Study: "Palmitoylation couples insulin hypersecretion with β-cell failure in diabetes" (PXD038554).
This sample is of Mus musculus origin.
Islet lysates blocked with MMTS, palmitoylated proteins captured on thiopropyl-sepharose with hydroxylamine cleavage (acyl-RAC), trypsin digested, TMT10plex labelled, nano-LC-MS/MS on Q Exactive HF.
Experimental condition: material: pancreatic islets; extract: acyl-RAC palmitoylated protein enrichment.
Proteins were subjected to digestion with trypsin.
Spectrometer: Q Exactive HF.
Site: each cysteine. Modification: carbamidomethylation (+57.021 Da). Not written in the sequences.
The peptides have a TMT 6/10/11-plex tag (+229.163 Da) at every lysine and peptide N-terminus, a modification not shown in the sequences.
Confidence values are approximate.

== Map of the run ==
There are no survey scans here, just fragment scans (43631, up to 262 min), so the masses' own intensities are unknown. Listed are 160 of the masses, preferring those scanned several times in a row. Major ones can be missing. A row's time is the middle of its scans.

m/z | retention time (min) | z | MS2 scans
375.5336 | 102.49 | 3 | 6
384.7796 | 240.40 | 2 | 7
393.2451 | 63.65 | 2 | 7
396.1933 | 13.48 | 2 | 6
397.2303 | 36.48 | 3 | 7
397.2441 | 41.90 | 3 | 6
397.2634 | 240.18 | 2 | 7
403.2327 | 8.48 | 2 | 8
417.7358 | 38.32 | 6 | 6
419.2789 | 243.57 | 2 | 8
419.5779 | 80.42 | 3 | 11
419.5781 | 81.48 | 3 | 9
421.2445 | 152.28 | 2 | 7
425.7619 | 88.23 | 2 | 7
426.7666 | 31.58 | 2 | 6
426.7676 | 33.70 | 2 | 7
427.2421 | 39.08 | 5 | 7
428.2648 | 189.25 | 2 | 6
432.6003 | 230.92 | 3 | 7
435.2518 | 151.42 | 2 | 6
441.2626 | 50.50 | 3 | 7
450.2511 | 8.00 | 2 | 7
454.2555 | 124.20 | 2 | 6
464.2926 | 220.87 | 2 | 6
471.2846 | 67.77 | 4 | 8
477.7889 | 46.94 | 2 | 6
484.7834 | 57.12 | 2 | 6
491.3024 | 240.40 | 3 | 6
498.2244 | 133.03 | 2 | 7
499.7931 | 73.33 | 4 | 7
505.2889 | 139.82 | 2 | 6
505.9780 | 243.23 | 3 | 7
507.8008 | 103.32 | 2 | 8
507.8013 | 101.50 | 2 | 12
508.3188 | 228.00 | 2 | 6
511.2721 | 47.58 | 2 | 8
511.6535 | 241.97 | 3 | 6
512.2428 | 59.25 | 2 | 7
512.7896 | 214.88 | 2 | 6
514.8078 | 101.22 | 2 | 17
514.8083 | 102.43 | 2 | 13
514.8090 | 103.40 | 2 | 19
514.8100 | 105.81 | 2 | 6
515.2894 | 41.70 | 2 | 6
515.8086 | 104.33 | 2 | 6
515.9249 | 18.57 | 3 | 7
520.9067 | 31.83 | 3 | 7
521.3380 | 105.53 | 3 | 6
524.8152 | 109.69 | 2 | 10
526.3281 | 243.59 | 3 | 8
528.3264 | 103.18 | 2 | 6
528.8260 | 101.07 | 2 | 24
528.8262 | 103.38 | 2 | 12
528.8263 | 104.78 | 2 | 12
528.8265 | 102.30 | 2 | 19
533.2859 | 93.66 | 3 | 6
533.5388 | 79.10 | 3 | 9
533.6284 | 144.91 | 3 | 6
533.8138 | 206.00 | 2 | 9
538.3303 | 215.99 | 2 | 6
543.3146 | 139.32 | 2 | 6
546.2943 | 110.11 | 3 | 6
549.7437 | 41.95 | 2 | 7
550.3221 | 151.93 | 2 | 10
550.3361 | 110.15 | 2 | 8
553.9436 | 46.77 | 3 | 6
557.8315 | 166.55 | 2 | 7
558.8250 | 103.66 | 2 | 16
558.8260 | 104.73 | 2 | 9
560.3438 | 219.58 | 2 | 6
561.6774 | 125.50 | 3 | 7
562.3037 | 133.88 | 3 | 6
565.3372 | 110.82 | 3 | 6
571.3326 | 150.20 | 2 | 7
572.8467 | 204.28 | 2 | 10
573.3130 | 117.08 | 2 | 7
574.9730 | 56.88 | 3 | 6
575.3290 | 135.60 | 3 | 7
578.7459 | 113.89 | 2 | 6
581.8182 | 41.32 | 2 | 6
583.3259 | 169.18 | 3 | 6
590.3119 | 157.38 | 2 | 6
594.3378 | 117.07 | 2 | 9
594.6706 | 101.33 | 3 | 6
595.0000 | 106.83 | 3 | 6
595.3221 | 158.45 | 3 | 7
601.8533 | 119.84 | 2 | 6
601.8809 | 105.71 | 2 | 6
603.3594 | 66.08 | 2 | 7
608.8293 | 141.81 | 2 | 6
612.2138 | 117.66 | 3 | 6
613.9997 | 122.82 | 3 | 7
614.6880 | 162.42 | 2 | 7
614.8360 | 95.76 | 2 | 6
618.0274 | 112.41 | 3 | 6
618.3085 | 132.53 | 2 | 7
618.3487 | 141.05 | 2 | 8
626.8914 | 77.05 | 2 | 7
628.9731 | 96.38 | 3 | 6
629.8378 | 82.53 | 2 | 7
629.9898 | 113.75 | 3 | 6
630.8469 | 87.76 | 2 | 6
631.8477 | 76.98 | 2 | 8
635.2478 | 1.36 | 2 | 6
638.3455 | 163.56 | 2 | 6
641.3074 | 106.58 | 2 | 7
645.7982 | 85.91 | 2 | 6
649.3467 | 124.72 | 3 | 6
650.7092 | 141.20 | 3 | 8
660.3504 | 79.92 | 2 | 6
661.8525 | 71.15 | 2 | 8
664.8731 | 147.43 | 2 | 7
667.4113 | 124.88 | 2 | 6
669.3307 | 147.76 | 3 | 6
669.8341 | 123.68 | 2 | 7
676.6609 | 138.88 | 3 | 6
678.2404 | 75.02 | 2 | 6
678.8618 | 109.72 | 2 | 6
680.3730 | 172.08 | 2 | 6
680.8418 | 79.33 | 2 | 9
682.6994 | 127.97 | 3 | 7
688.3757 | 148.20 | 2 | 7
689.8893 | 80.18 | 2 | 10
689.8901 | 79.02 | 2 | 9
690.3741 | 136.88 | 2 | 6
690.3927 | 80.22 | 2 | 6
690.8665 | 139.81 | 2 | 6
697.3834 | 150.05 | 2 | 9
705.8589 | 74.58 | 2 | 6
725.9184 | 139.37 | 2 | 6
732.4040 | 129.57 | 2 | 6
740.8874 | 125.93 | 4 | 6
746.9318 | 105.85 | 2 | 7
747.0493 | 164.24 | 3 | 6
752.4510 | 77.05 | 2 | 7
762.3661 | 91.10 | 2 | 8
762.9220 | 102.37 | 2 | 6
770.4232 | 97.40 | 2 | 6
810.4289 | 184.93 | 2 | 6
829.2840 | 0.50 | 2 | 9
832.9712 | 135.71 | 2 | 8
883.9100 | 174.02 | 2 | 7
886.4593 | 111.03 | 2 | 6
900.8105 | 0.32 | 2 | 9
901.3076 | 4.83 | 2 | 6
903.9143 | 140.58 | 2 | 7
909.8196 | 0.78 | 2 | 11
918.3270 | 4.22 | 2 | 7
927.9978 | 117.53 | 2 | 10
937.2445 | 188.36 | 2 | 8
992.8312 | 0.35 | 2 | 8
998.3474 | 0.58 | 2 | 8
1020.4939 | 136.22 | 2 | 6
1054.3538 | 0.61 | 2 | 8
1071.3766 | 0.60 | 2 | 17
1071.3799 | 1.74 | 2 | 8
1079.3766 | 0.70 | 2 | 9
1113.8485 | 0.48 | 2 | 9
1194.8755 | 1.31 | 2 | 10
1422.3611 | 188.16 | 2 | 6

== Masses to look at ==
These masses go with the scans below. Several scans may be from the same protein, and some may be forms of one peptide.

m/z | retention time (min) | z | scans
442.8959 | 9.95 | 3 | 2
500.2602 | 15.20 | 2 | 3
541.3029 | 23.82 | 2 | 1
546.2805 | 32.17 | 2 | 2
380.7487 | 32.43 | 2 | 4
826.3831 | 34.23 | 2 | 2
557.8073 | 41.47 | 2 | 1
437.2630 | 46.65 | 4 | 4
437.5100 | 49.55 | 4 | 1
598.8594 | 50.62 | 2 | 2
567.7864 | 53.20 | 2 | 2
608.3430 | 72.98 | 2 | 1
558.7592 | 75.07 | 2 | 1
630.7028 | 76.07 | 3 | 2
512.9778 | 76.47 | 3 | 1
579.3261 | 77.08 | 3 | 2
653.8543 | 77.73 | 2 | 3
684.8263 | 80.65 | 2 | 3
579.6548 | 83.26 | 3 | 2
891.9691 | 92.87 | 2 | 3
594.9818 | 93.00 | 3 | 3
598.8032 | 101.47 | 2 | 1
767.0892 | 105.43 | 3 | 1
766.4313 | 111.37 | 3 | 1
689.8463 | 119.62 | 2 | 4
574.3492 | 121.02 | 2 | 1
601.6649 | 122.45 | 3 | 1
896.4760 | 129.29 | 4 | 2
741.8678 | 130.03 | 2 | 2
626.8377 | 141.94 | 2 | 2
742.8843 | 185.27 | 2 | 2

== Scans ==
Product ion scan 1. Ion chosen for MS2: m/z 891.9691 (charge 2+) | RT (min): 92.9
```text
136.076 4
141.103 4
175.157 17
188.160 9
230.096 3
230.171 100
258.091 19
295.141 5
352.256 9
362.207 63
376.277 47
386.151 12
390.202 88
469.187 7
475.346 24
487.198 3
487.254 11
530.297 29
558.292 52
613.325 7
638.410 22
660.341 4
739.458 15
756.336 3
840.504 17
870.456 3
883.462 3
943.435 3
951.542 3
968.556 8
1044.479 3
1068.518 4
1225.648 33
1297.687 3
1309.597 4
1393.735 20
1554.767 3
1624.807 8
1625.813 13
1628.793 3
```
Interpreted peaks:
m/z 376.277: y1 +K
m/z 475.346: y2 +V
m/z 638.410: y3 +Y
m/z 739.458: y4 +T
m/z 840.504: y5 +T
m/z 968.556: y6 +Q
m/z 1225.648: y8 +PC
m/z 613.325: y8²⁺
m/z 1393.735: y10 +PA
m/z 390.202: b1 +C
m/z 487.254: b2 +P
m/z 558.292: b3 +A
m/z 943.435: b6 +PCQ
m/z 1044.479: b7 +T
m/z 951.542: y6-NH3
m/z 362.207: a1
m/z 530.297: a3
m/z 883.462: precursor-NH3²⁺
m/z 230.096: internal-PC-CO
m/z 258.091: internal-PC
m/z 386.151: internal-PCQ
m/z 487.198: internal-PCQT
m/z 136.076: Imm-Y
m/z 230.171: cleaved tag
Leading candidate: CPAPCQTTYVK, confident, 99%

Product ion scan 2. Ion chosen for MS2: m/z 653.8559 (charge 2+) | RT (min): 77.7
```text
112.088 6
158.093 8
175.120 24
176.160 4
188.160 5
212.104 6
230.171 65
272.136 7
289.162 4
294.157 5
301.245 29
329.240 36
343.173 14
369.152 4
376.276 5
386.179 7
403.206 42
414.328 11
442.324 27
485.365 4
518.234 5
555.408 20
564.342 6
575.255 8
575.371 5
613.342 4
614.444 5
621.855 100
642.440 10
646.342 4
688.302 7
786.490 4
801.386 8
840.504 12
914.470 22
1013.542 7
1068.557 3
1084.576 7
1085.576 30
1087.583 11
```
Interpreted peaks:
m/z 175.120: y1 +R
m/z 289.162: y2 +N
m/z 403.206: y3 +N
m/z 518.234: y4 +D
m/z 329.240: b1 +V
m/z 442.324: b2 +I
m/z 555.408: b3 +L
m/z 642.440: b4 +S
m/z 158.093: y1-NH3
m/z 272.136: y2-NH3
m/z 386.179: y3-NH3
m/z 688.302: y6-CH4SO
m/z 801.386: y7-CH4SO
m/z 914.470: y8-CH4SO
m/z 840.504: b6-CH4SO
m/z 301.245: a1
m/z 414.328: a2
m/z 614.444: a4
m/z 621.855: precursor-CH4SO²⁺
m/z 112.088: Imm-R-NH3
m/z 230.171: cleaved tag
Leading candidate: VILSM[Oxidation]DNNR, confident, 99%

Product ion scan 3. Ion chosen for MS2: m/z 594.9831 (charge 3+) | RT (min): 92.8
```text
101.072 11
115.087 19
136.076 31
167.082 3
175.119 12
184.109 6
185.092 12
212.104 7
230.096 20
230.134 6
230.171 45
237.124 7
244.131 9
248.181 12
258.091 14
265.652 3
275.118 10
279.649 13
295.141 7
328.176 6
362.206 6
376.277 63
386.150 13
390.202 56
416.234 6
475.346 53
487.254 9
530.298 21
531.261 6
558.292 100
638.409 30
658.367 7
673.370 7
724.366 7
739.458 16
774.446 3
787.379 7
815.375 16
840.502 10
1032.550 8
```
Same neutral mass as scan 1, in a different charge state and at about the same time. The peaks in common include scan 1's b1, b2, b3, y1, y2, y3, y4 and y5.
Interpreted peaks:
m/z 376.277: y1 +K
m/z 475.346: y2 +V
m/z 638.409: y3 +Y
m/z 739.458: y4 +T
m/z 840.502: y5 +T
m/z 390.202: b1 +C
m/z 487.254: b2 +P
m/z 558.292: b3 +A
m/z 815.375: b5 +PC
m/z 362.206: a1
m/z 530.298: a3
m/z 787.379: a5
m/z 230.096: internal-PC-CO
m/z 258.091: internal-PC
m/z 386.150: internal-PCQ
m/z 101.072: Imm-Q
m/z 136.076: Imm-Y
m/z 230.171: cleaved tag
Leading candidate: CPAPCQTTYVK, confident, 99%

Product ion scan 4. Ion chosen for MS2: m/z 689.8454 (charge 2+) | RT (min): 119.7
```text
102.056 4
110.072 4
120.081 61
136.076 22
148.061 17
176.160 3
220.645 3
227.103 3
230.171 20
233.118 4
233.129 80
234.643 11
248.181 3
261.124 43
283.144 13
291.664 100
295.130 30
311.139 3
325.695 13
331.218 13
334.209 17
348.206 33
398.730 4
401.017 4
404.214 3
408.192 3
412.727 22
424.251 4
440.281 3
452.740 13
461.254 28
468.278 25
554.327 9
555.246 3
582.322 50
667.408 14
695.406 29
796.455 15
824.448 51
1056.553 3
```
Interpreted peaks:
m/z 148.061: y1 +E
m/z 295.130: y2 +F
m/z 555.246: y4 +PY
m/z 331.218: b1 +T
m/z 468.278: b2 +H
m/z 582.322: b3 +N
m/z 695.406: b4 +L
m/z 348.206: b4²⁺
m/z 824.448: b5 +E
m/z 412.727: b5²⁺
m/z 461.254: b6²⁺ +P
m/z 404.214: b5-NH3²⁺
m/z 452.740: b6-NH3²⁺
m/z 440.281: a2
m/z 554.327: a3
m/z 667.408: a4
m/z 796.455: a5
m/z 227.103: internal-EP
m/z 233.129: internal-PY-CO
m/z 261.124: internal-PY
m/z 283.144: internal-YF-CO
m/z 311.139: internal-YF
m/z 408.192: internal-PYF
m/z 102.056: Imm-E
m/z 110.072: Imm-H
m/z 120.081: Imm-F
m/z 136.076: Imm-Y
m/z 230.171: cleaved tag
Leading candidate: THNLEPYFE, confident, 99%

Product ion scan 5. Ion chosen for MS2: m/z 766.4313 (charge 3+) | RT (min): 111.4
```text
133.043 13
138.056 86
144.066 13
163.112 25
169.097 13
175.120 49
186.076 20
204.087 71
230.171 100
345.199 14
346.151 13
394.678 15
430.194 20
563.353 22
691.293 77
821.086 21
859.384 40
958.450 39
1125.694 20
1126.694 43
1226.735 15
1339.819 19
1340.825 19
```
Interpreted peaks:
m/z 175.120: y1 +R
m/z 1125.694: y8
m/z 563.353: y8²⁺
m/z 1226.735: y9 +T
m/z 1339.819: y10 +I
m/z 345.199: b1 +D
m/z 691.293: b4 +GEC
m/z 859.384: b6 +PA
m/z 958.450: b7 +V
m/z 133.043: Imm-C(cam)
m/z 230.171: cleaved tag
m/z 1340.825: y10 13C
Leading candidate: DGECPAVITPSKPLAQR, probable, 90%
Protein: Choline transporter-like protein 2 (Slc44a2, Q8BY89)

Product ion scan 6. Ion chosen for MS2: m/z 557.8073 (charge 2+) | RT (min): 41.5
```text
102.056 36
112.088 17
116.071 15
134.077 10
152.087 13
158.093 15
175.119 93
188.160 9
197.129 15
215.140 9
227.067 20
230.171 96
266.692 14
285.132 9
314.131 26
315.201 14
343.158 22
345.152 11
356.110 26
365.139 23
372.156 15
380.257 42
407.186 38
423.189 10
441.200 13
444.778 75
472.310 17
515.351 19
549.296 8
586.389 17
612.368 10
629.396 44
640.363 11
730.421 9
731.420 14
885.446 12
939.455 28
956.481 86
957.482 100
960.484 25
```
Interpreted peaks: none
Leading candidate: none found

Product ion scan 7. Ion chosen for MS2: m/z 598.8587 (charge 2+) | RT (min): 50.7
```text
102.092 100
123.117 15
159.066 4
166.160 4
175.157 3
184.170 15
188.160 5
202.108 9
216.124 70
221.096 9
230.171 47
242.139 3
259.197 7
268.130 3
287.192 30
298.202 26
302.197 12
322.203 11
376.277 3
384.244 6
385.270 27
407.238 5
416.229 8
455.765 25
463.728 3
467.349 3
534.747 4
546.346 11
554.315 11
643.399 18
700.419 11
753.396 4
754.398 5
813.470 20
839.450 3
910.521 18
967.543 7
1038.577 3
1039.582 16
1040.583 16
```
Interpreted peaks:
m/z 376.277: y1 +K
m/z 546.346: y3 +P[Oxidation]G
m/z 643.399: y4 +P
m/z 322.203: y4²⁺
m/z 700.419: y5 +G
m/z 813.470: y6 +P[Oxidation]
m/z 407.238: y6²⁺
m/z 910.521: y7 +P
m/z 455.765: y7²⁺
m/z 287.192: b1 +G
m/z 384.244: b2 +P
m/z 554.315: b4 +P[Oxidation]G
m/z 259.197: a1
m/z 268.130: internal-PP[Oxidation]G
m/z 230.171: cleaved tag
Leading candidate: GPP[Oxidation]GPP[Oxidation]GK, likely, 75%; anything else, unlikely, 25%
Protein: Collagen alpha-1(I) chain (Col1a1, P11087) (or a close relative), if the peptide is right

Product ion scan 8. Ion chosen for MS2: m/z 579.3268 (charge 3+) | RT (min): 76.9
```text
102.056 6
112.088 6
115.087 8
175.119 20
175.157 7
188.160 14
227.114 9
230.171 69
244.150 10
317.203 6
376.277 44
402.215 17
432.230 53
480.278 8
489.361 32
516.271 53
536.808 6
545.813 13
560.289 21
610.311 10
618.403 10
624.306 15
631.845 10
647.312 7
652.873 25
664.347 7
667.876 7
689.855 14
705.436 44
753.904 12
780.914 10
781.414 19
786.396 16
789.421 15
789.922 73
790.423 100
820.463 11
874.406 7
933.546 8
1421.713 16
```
Interpreted peaks:
m/z 376.277: y1 +K
m/z 489.361: y2 +L
m/z 618.403: y3 +E
m/z 705.436: y4 +S
m/z 820.463: y5 +D
m/z 933.546: y6 +L
m/z 652.873: y9²⁺ +QSR
m/z 317.203: b1 +S
m/z 432.230: b2 +D
m/z 560.289: b3 +Q
m/z 402.215: b5²⁺ +SR
m/z 516.271: b7²⁺ +LD
m/z 624.306: b9²⁺ +SE
m/z 786.396: b5-NH3
m/z 102.056: Imm-E
m/z 112.088: Imm-R-NH3
m/z 230.171: cleaved tag
Leading candidate: SDQSRLDSELK, confident, 99%

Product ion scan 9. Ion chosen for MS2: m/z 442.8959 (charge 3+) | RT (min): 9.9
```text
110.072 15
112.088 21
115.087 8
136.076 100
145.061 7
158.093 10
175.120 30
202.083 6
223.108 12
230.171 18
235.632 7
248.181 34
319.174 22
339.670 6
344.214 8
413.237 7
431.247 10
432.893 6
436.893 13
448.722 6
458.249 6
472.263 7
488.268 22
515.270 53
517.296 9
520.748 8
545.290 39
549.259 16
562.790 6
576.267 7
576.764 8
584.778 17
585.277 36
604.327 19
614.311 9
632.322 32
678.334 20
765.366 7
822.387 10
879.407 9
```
Interpreted peaks:
m/z 175.120: y1 +R
m/z 319.174: y3 +GS
m/z 448.722: y9²⁺
m/z 520.748: y11²⁺ +GS
m/z 344.214: b2 +GG
m/z 431.247: b3 +S
m/z 488.268: b4 +G
m/z 545.290: b5 +G
m/z 632.322: b6 +S
m/z 158.093: y1-NH3
m/z 458.249: y4-NH3
m/z 515.270: y5-NH3
m/z 678.334: y6-NH3
m/z 339.670: y6-NH3²⁺
m/z 765.366: y7-NH3
m/z 822.387: y8-NH3
m/z 879.407: y9-NH3
m/z 413.237: b3-H2O
m/z 614.311: b6-H2O
m/z 517.296: a5
m/z 604.327: a6
m/z 436.893: precursor-H2O³⁺
m/z 145.061: internal-GS
m/z 202.083: internal-GSG
m/z 112.088: Imm-R-NH3
m/z 136.076: Imm-Y
m/z 230.171: cleaved tag
Leading candidate: GGSGGSYGRGSR, confident, 99%

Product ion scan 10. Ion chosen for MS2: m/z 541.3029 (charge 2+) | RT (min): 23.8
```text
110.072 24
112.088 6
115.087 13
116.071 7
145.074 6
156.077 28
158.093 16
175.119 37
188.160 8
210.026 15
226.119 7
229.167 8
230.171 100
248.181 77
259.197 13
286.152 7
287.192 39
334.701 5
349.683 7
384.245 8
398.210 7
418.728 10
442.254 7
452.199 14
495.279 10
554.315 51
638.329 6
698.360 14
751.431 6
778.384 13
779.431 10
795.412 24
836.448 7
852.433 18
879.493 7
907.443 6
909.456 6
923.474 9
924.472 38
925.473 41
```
Interpreted peaks:
m/z 175.119: y1 +R
m/z 698.360: y7
m/z 349.683: y7²⁺
m/z 795.412: y8 +P
m/z 398.210: y8²⁺
m/z 287.192: b1 +G
m/z 384.245: b2 +P
m/z 554.315: b4 +P[Oxidation]G
m/z 779.431: b6 +PQ
m/z 836.448: b7 +G
m/z 158.093: y1-NH3
m/z 286.152: y3-NH3
m/z 778.384: y8-NH3
m/z 259.197: a1
m/z 751.431: a6
m/z 112.088: Imm-R-NH3
m/z 230.171: cleaved tag
Leading candidate: GPP[Oxidation]GPQGAR, likely, 75%; anything else, unlikely, 25%
Protein: Collagen alpha-1(I) chain (Col1a1, P11087) (or a close relative), if the peptide is right

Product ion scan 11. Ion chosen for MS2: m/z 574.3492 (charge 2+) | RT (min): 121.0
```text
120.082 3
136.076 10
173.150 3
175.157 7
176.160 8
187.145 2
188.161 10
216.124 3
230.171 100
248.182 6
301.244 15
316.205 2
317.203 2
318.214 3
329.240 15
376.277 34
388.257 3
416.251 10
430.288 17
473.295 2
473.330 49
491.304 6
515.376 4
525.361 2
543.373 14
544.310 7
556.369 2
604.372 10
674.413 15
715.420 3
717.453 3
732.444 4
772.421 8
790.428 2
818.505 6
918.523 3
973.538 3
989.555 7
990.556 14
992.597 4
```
Interpreted peaks: none
Leading candidate: unknown

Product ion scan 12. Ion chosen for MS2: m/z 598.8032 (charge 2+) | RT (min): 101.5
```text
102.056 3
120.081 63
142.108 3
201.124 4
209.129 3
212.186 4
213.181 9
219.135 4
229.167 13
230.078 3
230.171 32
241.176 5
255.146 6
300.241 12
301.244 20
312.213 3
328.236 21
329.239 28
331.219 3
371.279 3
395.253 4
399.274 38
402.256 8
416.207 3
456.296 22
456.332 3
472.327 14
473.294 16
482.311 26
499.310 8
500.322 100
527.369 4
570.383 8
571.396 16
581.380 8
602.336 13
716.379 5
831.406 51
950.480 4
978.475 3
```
Interpreted peaks:
m/z 219.135: y2 +VT
m/z 331.219: b1 +T
m/z 402.256: b2 +A
m/z 473.294: b3 +A
m/z 602.336: b4 +E
m/z 716.379: b5 +N
m/z 831.406: b6 +D
m/z 978.475: b7 +F
m/z 102.056: y1-H2O
m/z 201.124: y2-H2O
m/z 950.480: a7
m/z 120.081: Imm-F
m/z 230.171: cleaved tag
Leading candidate: TAAENDFVT, confident, 99%

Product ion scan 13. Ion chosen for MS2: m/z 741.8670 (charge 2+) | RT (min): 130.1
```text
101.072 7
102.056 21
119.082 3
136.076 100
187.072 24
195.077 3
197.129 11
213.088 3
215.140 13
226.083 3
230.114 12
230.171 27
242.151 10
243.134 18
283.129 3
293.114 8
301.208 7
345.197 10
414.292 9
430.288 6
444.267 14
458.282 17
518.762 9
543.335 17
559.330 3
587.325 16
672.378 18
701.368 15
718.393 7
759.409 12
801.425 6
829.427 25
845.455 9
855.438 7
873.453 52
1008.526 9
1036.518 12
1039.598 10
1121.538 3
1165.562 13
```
Interpreted peaks:
m/z 301.208: b1 +A
m/z 414.292: b2 +L
m/z 543.335: b3 +E
m/z 672.378: b4 +E
m/z 759.409: b5 +S
m/z 873.453: b6 +N
m/z 1036.518: b7 +Y
m/z 1165.562: b8 +E
m/z 187.072: y2-H2O
m/z 855.438: b6-H2O
m/z 845.455: a6
m/z 1008.526: a7
m/z 215.140: internal-LE-CO
m/z 243.134: internal-LE
m/z 293.114: internal-YE
m/z 102.056: Imm-E
m/z 136.076: Imm-Y
m/z 230.171: cleaved tag
Leading candidate: ALEESNYELEG, confident, 99%

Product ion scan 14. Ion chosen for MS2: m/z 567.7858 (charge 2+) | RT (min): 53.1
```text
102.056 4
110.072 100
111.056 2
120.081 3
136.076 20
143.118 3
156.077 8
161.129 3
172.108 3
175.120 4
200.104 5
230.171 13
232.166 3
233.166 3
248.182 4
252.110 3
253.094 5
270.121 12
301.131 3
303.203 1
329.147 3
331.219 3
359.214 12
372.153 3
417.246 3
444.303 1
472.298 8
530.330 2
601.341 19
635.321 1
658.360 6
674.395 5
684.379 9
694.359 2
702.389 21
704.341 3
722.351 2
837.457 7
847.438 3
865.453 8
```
Interpreted peaks:
m/z 270.121: y2 +HN
m/z 359.214: b1 +E
m/z 472.298: b2 +I
m/z 601.341: b3 +E
m/z 702.389: b4 +T
m/z 865.453: b5 +Y
m/z 252.110: y2-H2O
m/z 253.094: y2-NH3
m/z 684.379: b4-H2O
m/z 847.438: b5-H2O
m/z 331.219: a1
m/z 444.303: a2
m/z 674.395: a4
m/z 837.457: a5
m/z 301.131: internal-YH
m/z 102.056: Imm-E
m/z 110.072: Imm-H
m/z 136.076: Imm-Y
m/z 230.171: cleaved tag
Leading candidate: EIETYHN, probable, 95%

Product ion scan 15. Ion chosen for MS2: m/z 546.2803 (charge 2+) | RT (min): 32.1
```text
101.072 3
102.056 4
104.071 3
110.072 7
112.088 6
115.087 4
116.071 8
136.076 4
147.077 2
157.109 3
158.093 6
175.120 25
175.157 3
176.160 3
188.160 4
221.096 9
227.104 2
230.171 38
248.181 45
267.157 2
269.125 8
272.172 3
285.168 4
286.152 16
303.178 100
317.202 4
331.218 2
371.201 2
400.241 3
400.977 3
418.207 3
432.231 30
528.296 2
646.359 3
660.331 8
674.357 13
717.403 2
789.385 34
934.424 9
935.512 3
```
Interpreted peaks:
m/z 175.120: y1 +R
m/z 303.178: y2 +Q
m/z 418.207: y3 +D
m/z 660.331: y5 +LE
m/z 317.202: b1 +S
m/z 432.231: b2 +D
m/z 674.357: b4 +LE
m/z 789.385: b5 +D
m/z 157.109: y1-H2O
m/z 158.093: y1-NH3
m/z 285.168: y2-H2O
m/z 286.152: y2-NH3
m/z 646.359: a4
m/z 101.072: Imm-Q
m/z 102.056: Imm-E
m/z 112.088: Imm-R-NH3
m/z 230.171: cleaved tag
Leading candidate: SDLEDQR, probable, 95%
Protein: Ras-related protein Rab-27A (Rab27a, Q9ERI2)

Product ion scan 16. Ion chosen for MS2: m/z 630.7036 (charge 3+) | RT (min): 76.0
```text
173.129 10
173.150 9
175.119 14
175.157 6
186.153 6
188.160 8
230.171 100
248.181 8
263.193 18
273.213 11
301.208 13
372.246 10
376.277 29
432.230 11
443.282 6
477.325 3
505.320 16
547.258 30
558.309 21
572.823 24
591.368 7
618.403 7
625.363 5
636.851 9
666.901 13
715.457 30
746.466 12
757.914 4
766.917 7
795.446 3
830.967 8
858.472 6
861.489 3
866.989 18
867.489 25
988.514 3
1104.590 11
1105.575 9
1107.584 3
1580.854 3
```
Interpreted peaks:
m/z 376.277: y1 +K
m/z 505.320: y2 +E
m/z 618.403: y3 +L
m/z 746.466: y4 +Q
m/z 861.489: y5 +D
m/z 666.901: y7²⁺ +NK
m/z 795.446: y10²⁺ +AAD
m/z 301.208: b1 +A
m/z 372.246: b2 +A
m/z 443.282: b3 +A
m/z 558.309: b4 +D
m/z 572.823: b7²⁺ +NKD
m/z 636.851: b8²⁺ +Q
m/z 757.914: b10²⁺ +LE
m/z 273.213: a1
m/z 230.171: cleaved tag
Leading candidate: AAADNKDQLEK, confident, 99%
Protein: Receptor-type tyrosine-protein phosphatase N2 (Ptprn2, P80560)

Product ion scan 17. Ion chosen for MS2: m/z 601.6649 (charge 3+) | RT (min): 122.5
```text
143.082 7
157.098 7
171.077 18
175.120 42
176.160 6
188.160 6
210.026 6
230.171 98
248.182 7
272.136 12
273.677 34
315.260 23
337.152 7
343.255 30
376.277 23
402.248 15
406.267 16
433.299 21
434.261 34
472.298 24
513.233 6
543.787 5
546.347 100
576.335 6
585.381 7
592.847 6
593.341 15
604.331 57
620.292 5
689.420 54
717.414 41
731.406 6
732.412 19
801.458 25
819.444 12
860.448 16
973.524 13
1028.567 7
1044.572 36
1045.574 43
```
Interpreted peaks:
m/z 376.277: y1 +K
m/z 433.299: y2 +G
m/z 546.347: y3 +P[Oxidation]
m/z 273.677: y3²⁺
m/z 732.412: y5 +GE
m/z 819.444: y6 +S
m/z 973.524: y8 +GP
m/z 543.787: y9²⁺ +P[Oxidation]
m/z 434.261: b2 +GF
m/z 604.331: b4 +P[Oxidation]G
m/z 717.414: b5 +L
m/z 406.267: a2
m/z 576.335: a4
m/z 689.420: a5
m/z 143.082: internal-P[Oxidation]G-CO
m/z 171.077: internal-P[Oxidation]G
m/z 230.171: cleaved tag
Leading candidate: GFP[Oxidation]GLP[Oxidation]GPSGEP[Oxidation]GK, likely, 70%; anything else, unlikely, 30%
Protein: Collagen alpha-1(I) chain (Col1a1, P11087) (or a close relative), if the peptide is right

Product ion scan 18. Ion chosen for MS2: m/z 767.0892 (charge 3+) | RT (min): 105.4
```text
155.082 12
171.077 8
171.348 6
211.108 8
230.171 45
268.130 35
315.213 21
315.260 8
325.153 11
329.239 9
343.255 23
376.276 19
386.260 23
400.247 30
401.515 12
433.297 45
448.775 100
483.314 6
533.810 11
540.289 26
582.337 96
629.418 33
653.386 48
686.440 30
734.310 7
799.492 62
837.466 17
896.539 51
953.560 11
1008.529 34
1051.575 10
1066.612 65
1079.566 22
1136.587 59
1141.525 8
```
Interpreted peaks:
m/z 376.276: y1 +K
m/z 433.297: y2 +G
m/z 629.418: y4 +PV
m/z 315.213: y4²⁺
m/z 686.440: y5 +G
m/z 799.492: y6 +P[Oxidation]
m/z 400.247: y6²⁺
m/z 896.539: y7 +P
m/z 448.775: y7²⁺
m/z 953.560: y8 +G
m/z 1066.612: y9 +P[Oxidation]
m/z 533.810: y9²⁺
m/z 582.337: y10²⁺ +P
m/z 329.239: b1 +V
m/z 386.260: b2 +G
m/z 483.314: b3 +P
m/z 653.386: b5 +P[Oxidation]G
m/z 837.466: b7 +PS
m/z 1008.529: b9 +GN
m/z 1079.566: b10 +A
m/z 1136.587: b11 +G
m/z 1051.575: a10
m/z 155.082: internal-GP
m/z 171.077: internal-P[Oxidation]G
m/z 211.108: internal-PP[Oxidation]
m/z 268.130: internal-GPP[Oxidation]
m/z 325.153: internal-GPP[Oxidation]G
m/z 230.171: cleaved tag
Leading candidate: VGPP[Oxidation]GPSGNAGPP[Oxidation]GPP[Oxidation]GPVGK, likely, 70%; anything else, unlikely, 30%
Protein: Collagen alpha-1(I) chain (Col1a1, P11087), if the peptide is right

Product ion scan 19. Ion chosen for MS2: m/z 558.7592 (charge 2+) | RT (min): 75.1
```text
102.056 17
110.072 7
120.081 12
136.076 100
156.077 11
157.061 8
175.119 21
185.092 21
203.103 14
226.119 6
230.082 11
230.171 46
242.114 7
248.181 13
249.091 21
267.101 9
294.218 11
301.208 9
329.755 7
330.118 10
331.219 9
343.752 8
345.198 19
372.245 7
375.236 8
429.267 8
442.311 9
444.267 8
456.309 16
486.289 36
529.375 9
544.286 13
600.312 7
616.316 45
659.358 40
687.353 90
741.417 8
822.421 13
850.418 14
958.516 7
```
Interpreted peaks:
m/z 267.101: y2 +M[Oxidation]T
m/z 345.198: b1 +D
m/z 444.267: b2 +V
m/z 616.316: b4 +DG
m/z 687.353: b5 +A
m/z 850.418: b6 +Y
m/z 102.056: y1-H2O
m/z 203.103: y2-CH4SO
m/z 249.091: y2-H2O
m/z 659.358: a5
m/z 822.421: a6
m/z 136.076: Imm-Y
m/z 230.171: cleaved tag
Leading candidate: DVDGAYM[Oxidation]T, confident, 99%

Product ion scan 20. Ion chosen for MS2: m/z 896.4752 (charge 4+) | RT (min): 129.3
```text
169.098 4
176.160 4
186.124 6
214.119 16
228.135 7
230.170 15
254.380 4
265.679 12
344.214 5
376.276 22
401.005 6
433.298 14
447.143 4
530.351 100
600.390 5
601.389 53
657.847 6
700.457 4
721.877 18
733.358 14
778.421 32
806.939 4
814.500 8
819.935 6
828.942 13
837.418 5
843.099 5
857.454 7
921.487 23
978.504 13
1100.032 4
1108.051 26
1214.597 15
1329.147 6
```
Interpreted peaks:
m/z 376.276: y1 +K
m/z 433.298: y2 +G
m/z 530.351: y3 +P
m/z 265.679: y3²⁺
m/z 601.389: y4 +A
m/z 700.457: y5 +V
m/z 814.500: y6 +N
m/z 344.214: b1 +N
m/z 657.847: b7²⁺
m/z 721.877: b8²⁺ +Q
m/z 778.421: b9²⁺ +L
m/z 828.942: b10²⁺ +T
m/z 857.454: b11²⁺ +G
m/z 921.487: b12²⁺ +Q
m/z 978.504: b13²⁺ +N
m/z 1108.051: b16²⁺ +SGD
m/z 1214.597: b18²⁺ +VN
m/z 843.099: b19³⁺ +V
m/z 819.935: b10-H2O²⁺
m/z 169.098: internal-AP
m/z 186.124: internal-VN-CO
m/z 214.119: internal-VN
m/z 228.135: internal-IN
m/z 230.170: cleaved tag
Leading candidate: NHKEEMSQLTGQNSGDVNVEINVAPGK, confident, 99%

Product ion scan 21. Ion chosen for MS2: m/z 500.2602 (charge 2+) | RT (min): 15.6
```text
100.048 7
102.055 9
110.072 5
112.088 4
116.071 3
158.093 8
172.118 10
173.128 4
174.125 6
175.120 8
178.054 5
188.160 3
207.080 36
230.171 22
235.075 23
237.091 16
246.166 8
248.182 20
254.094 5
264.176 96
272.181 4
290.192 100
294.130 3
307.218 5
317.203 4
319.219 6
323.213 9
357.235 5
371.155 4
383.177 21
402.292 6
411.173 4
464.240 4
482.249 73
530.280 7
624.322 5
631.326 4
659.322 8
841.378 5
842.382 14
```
Interpreted peaks:
m/z 175.120: y1 +R
m/z 317.203: b1 +S
m/z 624.322: b4 +SYG
m/z 158.093: y1-NH3
m/z 112.088: Imm-R-NH3
m/z 230.171: cleaved tag
Leading candidate: SSYGSGGR, likely, 65%; anything else, unlikely, 35%

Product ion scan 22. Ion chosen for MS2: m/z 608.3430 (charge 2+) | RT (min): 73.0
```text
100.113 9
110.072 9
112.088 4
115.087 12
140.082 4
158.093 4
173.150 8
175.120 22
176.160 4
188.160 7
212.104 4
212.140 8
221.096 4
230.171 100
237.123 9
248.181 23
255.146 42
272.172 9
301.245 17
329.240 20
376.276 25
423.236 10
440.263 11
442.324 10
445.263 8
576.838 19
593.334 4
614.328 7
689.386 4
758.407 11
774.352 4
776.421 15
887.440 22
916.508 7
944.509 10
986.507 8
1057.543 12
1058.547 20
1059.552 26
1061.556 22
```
Interpreted peaks:
m/z 175.120: y1 +R
m/z 272.172: y2 +P
m/z 440.263: y4 +PA
m/z 614.328: y6 +SS
m/z 774.352: y7 +C
m/z 887.440: y8 +L
m/z 329.240: b1 +V
m/z 442.324: b2 +L
m/z 689.386: b4 +CS
m/z 776.421: b5 +S
m/z 944.509: b7 +PA
m/z 158.093: y1-NH3
m/z 255.146: y2-NH3
m/z 423.236: y4-NH3
m/z 758.407: b5-H2O
m/z 301.245: a1
m/z 916.508: a7
m/z 112.088: Imm-R-NH3
m/z 230.171: cleaved tag
Leading candidate: VLCSSPAPR, confident, 99%
Protein: Palmitoyltransferase ZDHHC5 (Zdhhc5, Q8VDZ4)

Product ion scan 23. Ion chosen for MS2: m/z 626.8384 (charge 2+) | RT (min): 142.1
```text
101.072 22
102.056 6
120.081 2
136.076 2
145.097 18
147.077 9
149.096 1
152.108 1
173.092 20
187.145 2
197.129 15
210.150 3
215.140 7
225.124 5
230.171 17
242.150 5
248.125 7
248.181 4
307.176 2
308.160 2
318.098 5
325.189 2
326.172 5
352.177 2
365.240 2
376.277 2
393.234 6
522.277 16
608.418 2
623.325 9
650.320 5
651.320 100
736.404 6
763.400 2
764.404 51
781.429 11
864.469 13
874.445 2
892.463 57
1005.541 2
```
Interpreted peaks:
m/z 147.077: y2 +AG
m/z 248.125: y3 +T
m/z 393.234: b1 +Y
m/z 522.277: b2 +E
m/z 651.320: b3 +E
m/z 764.404: b4 +L
m/z 892.463: b5 +Q
m/z 1005.541: b6 +I
m/z 874.445: b5-H2O
m/z 365.240: a1
m/z 623.325: a3
m/z 736.404: a4
m/z 864.469: a5
m/z 145.097: internal-TA-CO
m/z 173.092: internal-TA
m/z 187.145: internal-IT-CO
m/z 197.129: internal-IT-H2O
m/z 215.140: internal-IT
m/z 242.150: internal-LQ
m/z 101.072: Imm-Q
m/z 102.056: Imm-E
m/z 136.076: Imm-Y
m/z 230.171: cleaved tag
Leading candidate: YEELQITAG, confident, 99%

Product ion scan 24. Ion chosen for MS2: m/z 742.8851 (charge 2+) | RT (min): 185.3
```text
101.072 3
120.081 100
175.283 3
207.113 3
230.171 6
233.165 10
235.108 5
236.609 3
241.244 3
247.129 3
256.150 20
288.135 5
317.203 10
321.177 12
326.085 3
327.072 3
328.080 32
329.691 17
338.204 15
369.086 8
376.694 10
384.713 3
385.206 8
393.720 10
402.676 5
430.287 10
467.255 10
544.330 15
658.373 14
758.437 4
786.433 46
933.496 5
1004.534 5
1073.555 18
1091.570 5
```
Interpreted peaks:
m/z 247.129: y2 +ID
m/z 317.203: b1 +S
m/z 430.287: b2 +L
m/z 544.330: b3 +N
m/z 658.373: b4 +N
m/z 786.433: b5 +Q
m/z 933.496: b6 +F
m/z 1004.534: b7 +A
m/z 1091.570: b8 +S
m/z 1073.555: b8-H2O
m/z 758.437: a5
m/z 207.113: internal-SF-CO
m/z 235.108: internal-SF
m/z 101.072: Imm-Q
m/z 120.081: Imm-F
m/z 230.171: cleaved tag
Leading candidate: SLNNQFASFID, confident, 99%

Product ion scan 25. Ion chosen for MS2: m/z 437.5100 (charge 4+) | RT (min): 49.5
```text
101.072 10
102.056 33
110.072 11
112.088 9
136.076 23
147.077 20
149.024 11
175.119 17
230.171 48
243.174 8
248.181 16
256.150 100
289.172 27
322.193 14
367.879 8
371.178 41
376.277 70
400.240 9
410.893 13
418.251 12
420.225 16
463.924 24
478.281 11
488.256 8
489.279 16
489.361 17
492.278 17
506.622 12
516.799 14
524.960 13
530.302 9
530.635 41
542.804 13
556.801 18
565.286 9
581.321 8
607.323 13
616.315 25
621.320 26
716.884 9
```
Interpreted peaks:
m/z 376.277: y1 +K
m/z 489.361: y2 +I
m/z 516.799: y6²⁺
m/z 581.321: y7²⁺ +E
m/z 243.174: b2²⁺ +VR
m/z 420.225: b8³⁺
m/z 492.278: b6-NH3²⁺
m/z 556.801: b7-NH3²⁺
m/z 621.320: b8-NH3²⁺
m/z 102.056: Imm-E
m/z 112.088: Imm-R-NH3
m/z 230.171: cleaved tag
Leading candidate: VRTEEREQ[Deamidated]IK, probable, 90%

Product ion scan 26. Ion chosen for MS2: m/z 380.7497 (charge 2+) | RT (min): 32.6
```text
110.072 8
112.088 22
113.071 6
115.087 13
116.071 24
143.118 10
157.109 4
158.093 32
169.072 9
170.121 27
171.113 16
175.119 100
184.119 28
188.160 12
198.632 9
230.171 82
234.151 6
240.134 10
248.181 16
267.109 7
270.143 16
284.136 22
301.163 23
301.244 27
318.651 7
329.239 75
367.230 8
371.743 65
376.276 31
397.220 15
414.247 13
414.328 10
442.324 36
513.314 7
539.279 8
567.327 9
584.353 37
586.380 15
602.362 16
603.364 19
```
Interpreted peaks: none
Leading candidate: unassigned

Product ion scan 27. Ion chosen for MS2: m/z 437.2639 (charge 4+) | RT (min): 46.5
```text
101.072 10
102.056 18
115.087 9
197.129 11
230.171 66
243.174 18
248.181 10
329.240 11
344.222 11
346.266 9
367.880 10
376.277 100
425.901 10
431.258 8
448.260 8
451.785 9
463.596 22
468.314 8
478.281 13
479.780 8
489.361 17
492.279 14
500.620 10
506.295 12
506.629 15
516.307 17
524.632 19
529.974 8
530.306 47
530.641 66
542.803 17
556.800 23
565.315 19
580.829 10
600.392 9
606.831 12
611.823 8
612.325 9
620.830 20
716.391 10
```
Relative to scan 25, the neutral mass is about 0.98 Da lighter. Shared peaks include scan 25's b2²⁺, y1 and y2. Shifted by that mass, divided by the ion's charge: that scan's y6²⁺ to 516.307, y7²⁺ to 580.829.
Interpreted peaks:
m/z 376.277: y1 +K
m/z 489.361: y2 +I
m/z 451.785: y5²⁺ +REQ
m/z 516.307: y6²⁺ +E
m/z 580.829: y7²⁺ +E
m/z 329.240: b1 +V
m/z 243.174: b2²⁺ +R
m/z 565.315: b7²⁺
m/z 600.392: y3-NH3
m/z 468.314: b2-NH3
m/z 492.279: b6-NH3²⁺
m/z 556.800: b7-NH3²⁺
m/z 620.830: b8-NH3²⁺
m/z 101.072: Imm-Q
m/z 102.056: Imm-E
m/z 230.171: cleaved tag
Leading candidate: VRTEEREQIK, confident, 99%

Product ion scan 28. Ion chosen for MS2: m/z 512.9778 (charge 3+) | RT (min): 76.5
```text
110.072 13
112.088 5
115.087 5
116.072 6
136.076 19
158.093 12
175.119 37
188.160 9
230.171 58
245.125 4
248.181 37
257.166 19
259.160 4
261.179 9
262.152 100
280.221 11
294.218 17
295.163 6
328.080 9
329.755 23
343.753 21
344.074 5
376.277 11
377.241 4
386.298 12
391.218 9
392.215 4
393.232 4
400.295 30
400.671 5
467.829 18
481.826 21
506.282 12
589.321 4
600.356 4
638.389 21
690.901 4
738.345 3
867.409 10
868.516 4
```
Interpreted peaks:
m/z 175.119: y1 +R
m/z 262.152: y2 +S
m/z 738.345: y6
m/z 294.218: b1²⁺ +K
m/z 343.753: b2²⁺ +V
m/z 400.295: b3²⁺ +I
m/z 481.826: b4²⁺ +Y
m/z 638.389: b7²⁺ +PTD
m/z 158.093: y1-NH3
m/z 245.125: y2-NH3
m/z 112.088: Imm-R-NH3
m/z 136.076: Imm-Y
m/z 230.171: cleaved tag
Leading candidate: KVIYPTDSR, confident, 98%
Protein: Choline transporter-like protein 2 (Slc44a2, Q8BY89)

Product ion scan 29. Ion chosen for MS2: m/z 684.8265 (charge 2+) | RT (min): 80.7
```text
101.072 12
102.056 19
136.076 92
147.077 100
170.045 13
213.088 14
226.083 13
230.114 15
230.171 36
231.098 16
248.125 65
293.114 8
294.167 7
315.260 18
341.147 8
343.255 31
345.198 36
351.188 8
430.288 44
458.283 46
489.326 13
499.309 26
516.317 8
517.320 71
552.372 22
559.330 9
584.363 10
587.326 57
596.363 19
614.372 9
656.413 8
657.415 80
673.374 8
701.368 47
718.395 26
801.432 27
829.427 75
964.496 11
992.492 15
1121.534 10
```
Interpreted peaks:
m/z 147.077: y1 +Q
m/z 248.125: y2 +T
m/z 345.198: b1 +D
m/z 458.283: b2 +I
m/z 587.326: b3 +E
m/z 701.368: b4 +N
m/z 829.427: b5 +Q
m/z 992.492: b6 +Y
m/z 1121.534: b7 +E
m/z 230.114: y2-H2O
m/z 231.098: y2-NH3
m/z 430.288: a2
m/z 559.330: a3
m/z 673.374: a4
m/z 801.432: a5
m/z 964.496: a6
m/z 293.114: internal-YE
m/z 101.072: Imm-Q
m/z 102.056: Imm-E
m/z 136.076: Imm-Y
m/z 230.171: cleaved tag
Leading candidate: DIENQYETQ, confident, 99%

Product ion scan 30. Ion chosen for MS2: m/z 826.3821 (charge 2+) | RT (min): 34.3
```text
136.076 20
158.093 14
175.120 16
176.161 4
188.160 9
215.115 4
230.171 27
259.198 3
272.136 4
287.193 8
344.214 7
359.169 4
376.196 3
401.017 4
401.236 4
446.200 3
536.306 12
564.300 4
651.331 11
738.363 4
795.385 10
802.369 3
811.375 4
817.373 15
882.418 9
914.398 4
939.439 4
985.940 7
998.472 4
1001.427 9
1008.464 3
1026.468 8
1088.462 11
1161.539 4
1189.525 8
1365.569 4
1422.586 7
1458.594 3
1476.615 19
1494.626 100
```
Interpreted peaks:
m/z 175.120: y1 +R
m/z 376.196: y4 +SGG
m/z 914.398: y10
m/z 1001.427: y11 +S
m/z 1088.462: y12 +S
m/z 1365.569: y15 +GGY
m/z 287.193: b1 +G
m/z 344.214: b2 +G
m/z 401.236: b3 +G
m/z 564.300: b4 +Y
m/z 651.331: b5 +S
m/z 738.363: b6 +S
m/z 795.385: b7 +G
m/z 882.418: b8 +S
m/z 158.093: y1-NH3
m/z 215.115: y2-NH3
m/z 272.136: y3-NH3
m/z 359.169: y4-NH3
m/z 259.198: a1
m/z 536.306: a4
m/z 817.373: precursor-H2O²⁺
m/z 136.076: Imm-Y
m/z 230.171: cleaved tag
Leading candidate: GGGYSSGSSSYGSGGR, confident, 99%

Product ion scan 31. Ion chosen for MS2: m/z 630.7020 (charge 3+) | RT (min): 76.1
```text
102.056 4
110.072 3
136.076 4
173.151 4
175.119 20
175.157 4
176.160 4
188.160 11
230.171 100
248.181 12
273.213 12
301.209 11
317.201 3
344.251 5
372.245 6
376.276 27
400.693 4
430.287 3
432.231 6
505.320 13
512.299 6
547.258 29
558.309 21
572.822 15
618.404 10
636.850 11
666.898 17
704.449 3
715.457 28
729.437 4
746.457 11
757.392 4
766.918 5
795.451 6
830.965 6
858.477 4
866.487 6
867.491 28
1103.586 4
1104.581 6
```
The same precursor as scan 16 and at about the same time. Shared peaks include scan 16's b7²⁺, b8²⁺, y1, y2, y3, y4, y7²⁺ and y10²⁺.
Interpreted peaks:
m/z 376.276: y1 +K
m/z 505.320: y2 +E
m/z 618.404: y3 +L
m/z 746.457: y4 +Q
m/z 666.898: y7²⁺ +NKD
m/z 795.451: y10²⁺ +AAD
m/z 301.209: b1 +A
m/z 372.245: b2 +A
m/z 558.309: b4 +AD
m/z 572.822: b7²⁺ +NKD
m/z 636.850: b8²⁺ +Q
m/z 729.437: y4-NH3
m/z 273.213: a1
m/z 344.251: a2
m/z 102.056: Imm-E
m/z 230.171: cleaved tag
Leading candidate: AAADNKDQLEK, confident, 99%
Protein: Receptor-type tyrosine-protein phosphatase N2 (Ptprn2, P80560)

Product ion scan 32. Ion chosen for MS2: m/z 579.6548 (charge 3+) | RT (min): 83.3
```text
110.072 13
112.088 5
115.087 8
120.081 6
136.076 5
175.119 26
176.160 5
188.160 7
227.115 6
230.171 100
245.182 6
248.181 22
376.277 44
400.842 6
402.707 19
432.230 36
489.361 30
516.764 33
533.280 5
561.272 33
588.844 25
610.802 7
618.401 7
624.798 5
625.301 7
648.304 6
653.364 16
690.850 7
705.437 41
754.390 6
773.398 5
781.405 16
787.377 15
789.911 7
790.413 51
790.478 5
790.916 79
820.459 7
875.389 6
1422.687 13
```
Relative to scan 8, the neutral mass is about 0.98 Da heavier. Shared peaks include that scan's b2, y1, y2, y3, y4 and y5. Shifted by that mass, divided by the ion's charge: that scan's b3 to 561.272, b5²⁺ to 402.707, b7²⁺ to 516.764, b9²⁺ to 624.798, y9²⁺ to 653.364.
Interpreted peaks:
m/z 376.277: y1 +K
m/z 489.361: y2 +L
m/z 245.182: y2²⁺
m/z 618.401: y3 +E
m/z 705.437: y4 +S
m/z 820.459: y5 +D
m/z 588.844: y8²⁺ +SRL
m/z 653.364: y9²⁺ +Q[Deamidated]
m/z 432.230: b2 +SD
m/z 561.272: b3 +Q[Deamidated]
m/z 648.304: b4 +S
m/z 402.707: b5²⁺ +R
m/z 516.764: b7²⁺ +LD
m/z 624.798: b9²⁺ +SE
m/z 787.377: b5-NH3
m/z 533.280: a3
m/z 112.088: Imm-R-NH3
m/z 230.171: cleaved tag
m/z 625.301: b9²⁺ 13C
Leading candidate: SDQ[Deamidated]SRLDSELK, confident, 99%

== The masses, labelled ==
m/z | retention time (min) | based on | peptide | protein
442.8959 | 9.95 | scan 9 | GGSGGSYGRGSR | -
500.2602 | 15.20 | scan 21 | SSYGSGGR (uncertain) | -
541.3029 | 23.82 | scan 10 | GPP[Oxidation]GPQGAR (uncertain) | Col1a1 (or a close relative), if the peptide is right
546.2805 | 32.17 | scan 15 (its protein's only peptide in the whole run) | SDLEDQR | Rab27a (rests on one peptide)
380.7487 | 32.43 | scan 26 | unknown | -
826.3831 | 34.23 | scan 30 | GGGYSSGSSSYGSGGR | -
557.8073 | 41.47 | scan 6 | unknown | -
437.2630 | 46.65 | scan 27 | VRTEEREQIK | -
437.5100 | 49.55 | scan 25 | VRTEEREQ[Deamidated]IK | -
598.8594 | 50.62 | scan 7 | GPP[Oxidation]GPP[Oxidation]GK (uncertain) | Col1a1 (or a close relative), if the peptide is right
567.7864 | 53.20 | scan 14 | EIETYHN | -
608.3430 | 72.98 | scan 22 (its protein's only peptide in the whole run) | VLCSSPAPR | Zdhhc5 (rests on one peptide)
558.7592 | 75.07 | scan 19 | DVDGAYM[Oxidation]T | -
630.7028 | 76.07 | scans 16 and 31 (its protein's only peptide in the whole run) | AAADNKDQLEK | Ptprn2 (rests on one peptide)
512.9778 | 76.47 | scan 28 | KVIYPTDSR | Slc44a2
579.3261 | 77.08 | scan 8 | SDQSRLDSELK | -
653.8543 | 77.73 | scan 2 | VILSM[Oxidation]DNNR | -
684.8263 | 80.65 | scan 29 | DIENQYETQ | -
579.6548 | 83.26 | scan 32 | SDQ[Deamidated]SRLDSELK | -
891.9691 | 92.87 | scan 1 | CPAPCQTTYVK | -
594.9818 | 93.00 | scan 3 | CPAPCQTTYVK | -
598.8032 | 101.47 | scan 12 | TAAENDFVT | -
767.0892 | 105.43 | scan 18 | VGPP[Oxidation]GPSGNAGPP[Oxidation]GPP[Oxidation]GPVGK (uncertain) | Col1a1, if the peptide is right
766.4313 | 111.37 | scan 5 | DGECPAVITPSKPLAQR | Slc44a2
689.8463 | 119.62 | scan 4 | THNLEPYFE | -
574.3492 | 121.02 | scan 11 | unknown | -
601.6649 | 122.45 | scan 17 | GFP[Oxidation]GLP[Oxidation]GPSGEP[Oxidation]GK (uncertain) | Col1a1 (or a close relative), if the peptide is right
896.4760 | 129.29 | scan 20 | NHKEEMSQLTGQNSGDVNVEINVAPGK | -
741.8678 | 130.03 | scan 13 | ALEESNYELEG | -
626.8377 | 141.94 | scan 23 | YEELQITAG | -
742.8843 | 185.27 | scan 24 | SLNNQFASFID | -

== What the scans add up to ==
- Scans 5 and 28: 2 peptides of Choline transporter-like protein 2 (Slc44a2, Q8BY89). These scans cover residues 62-70 and 155-171 of its 706 residues.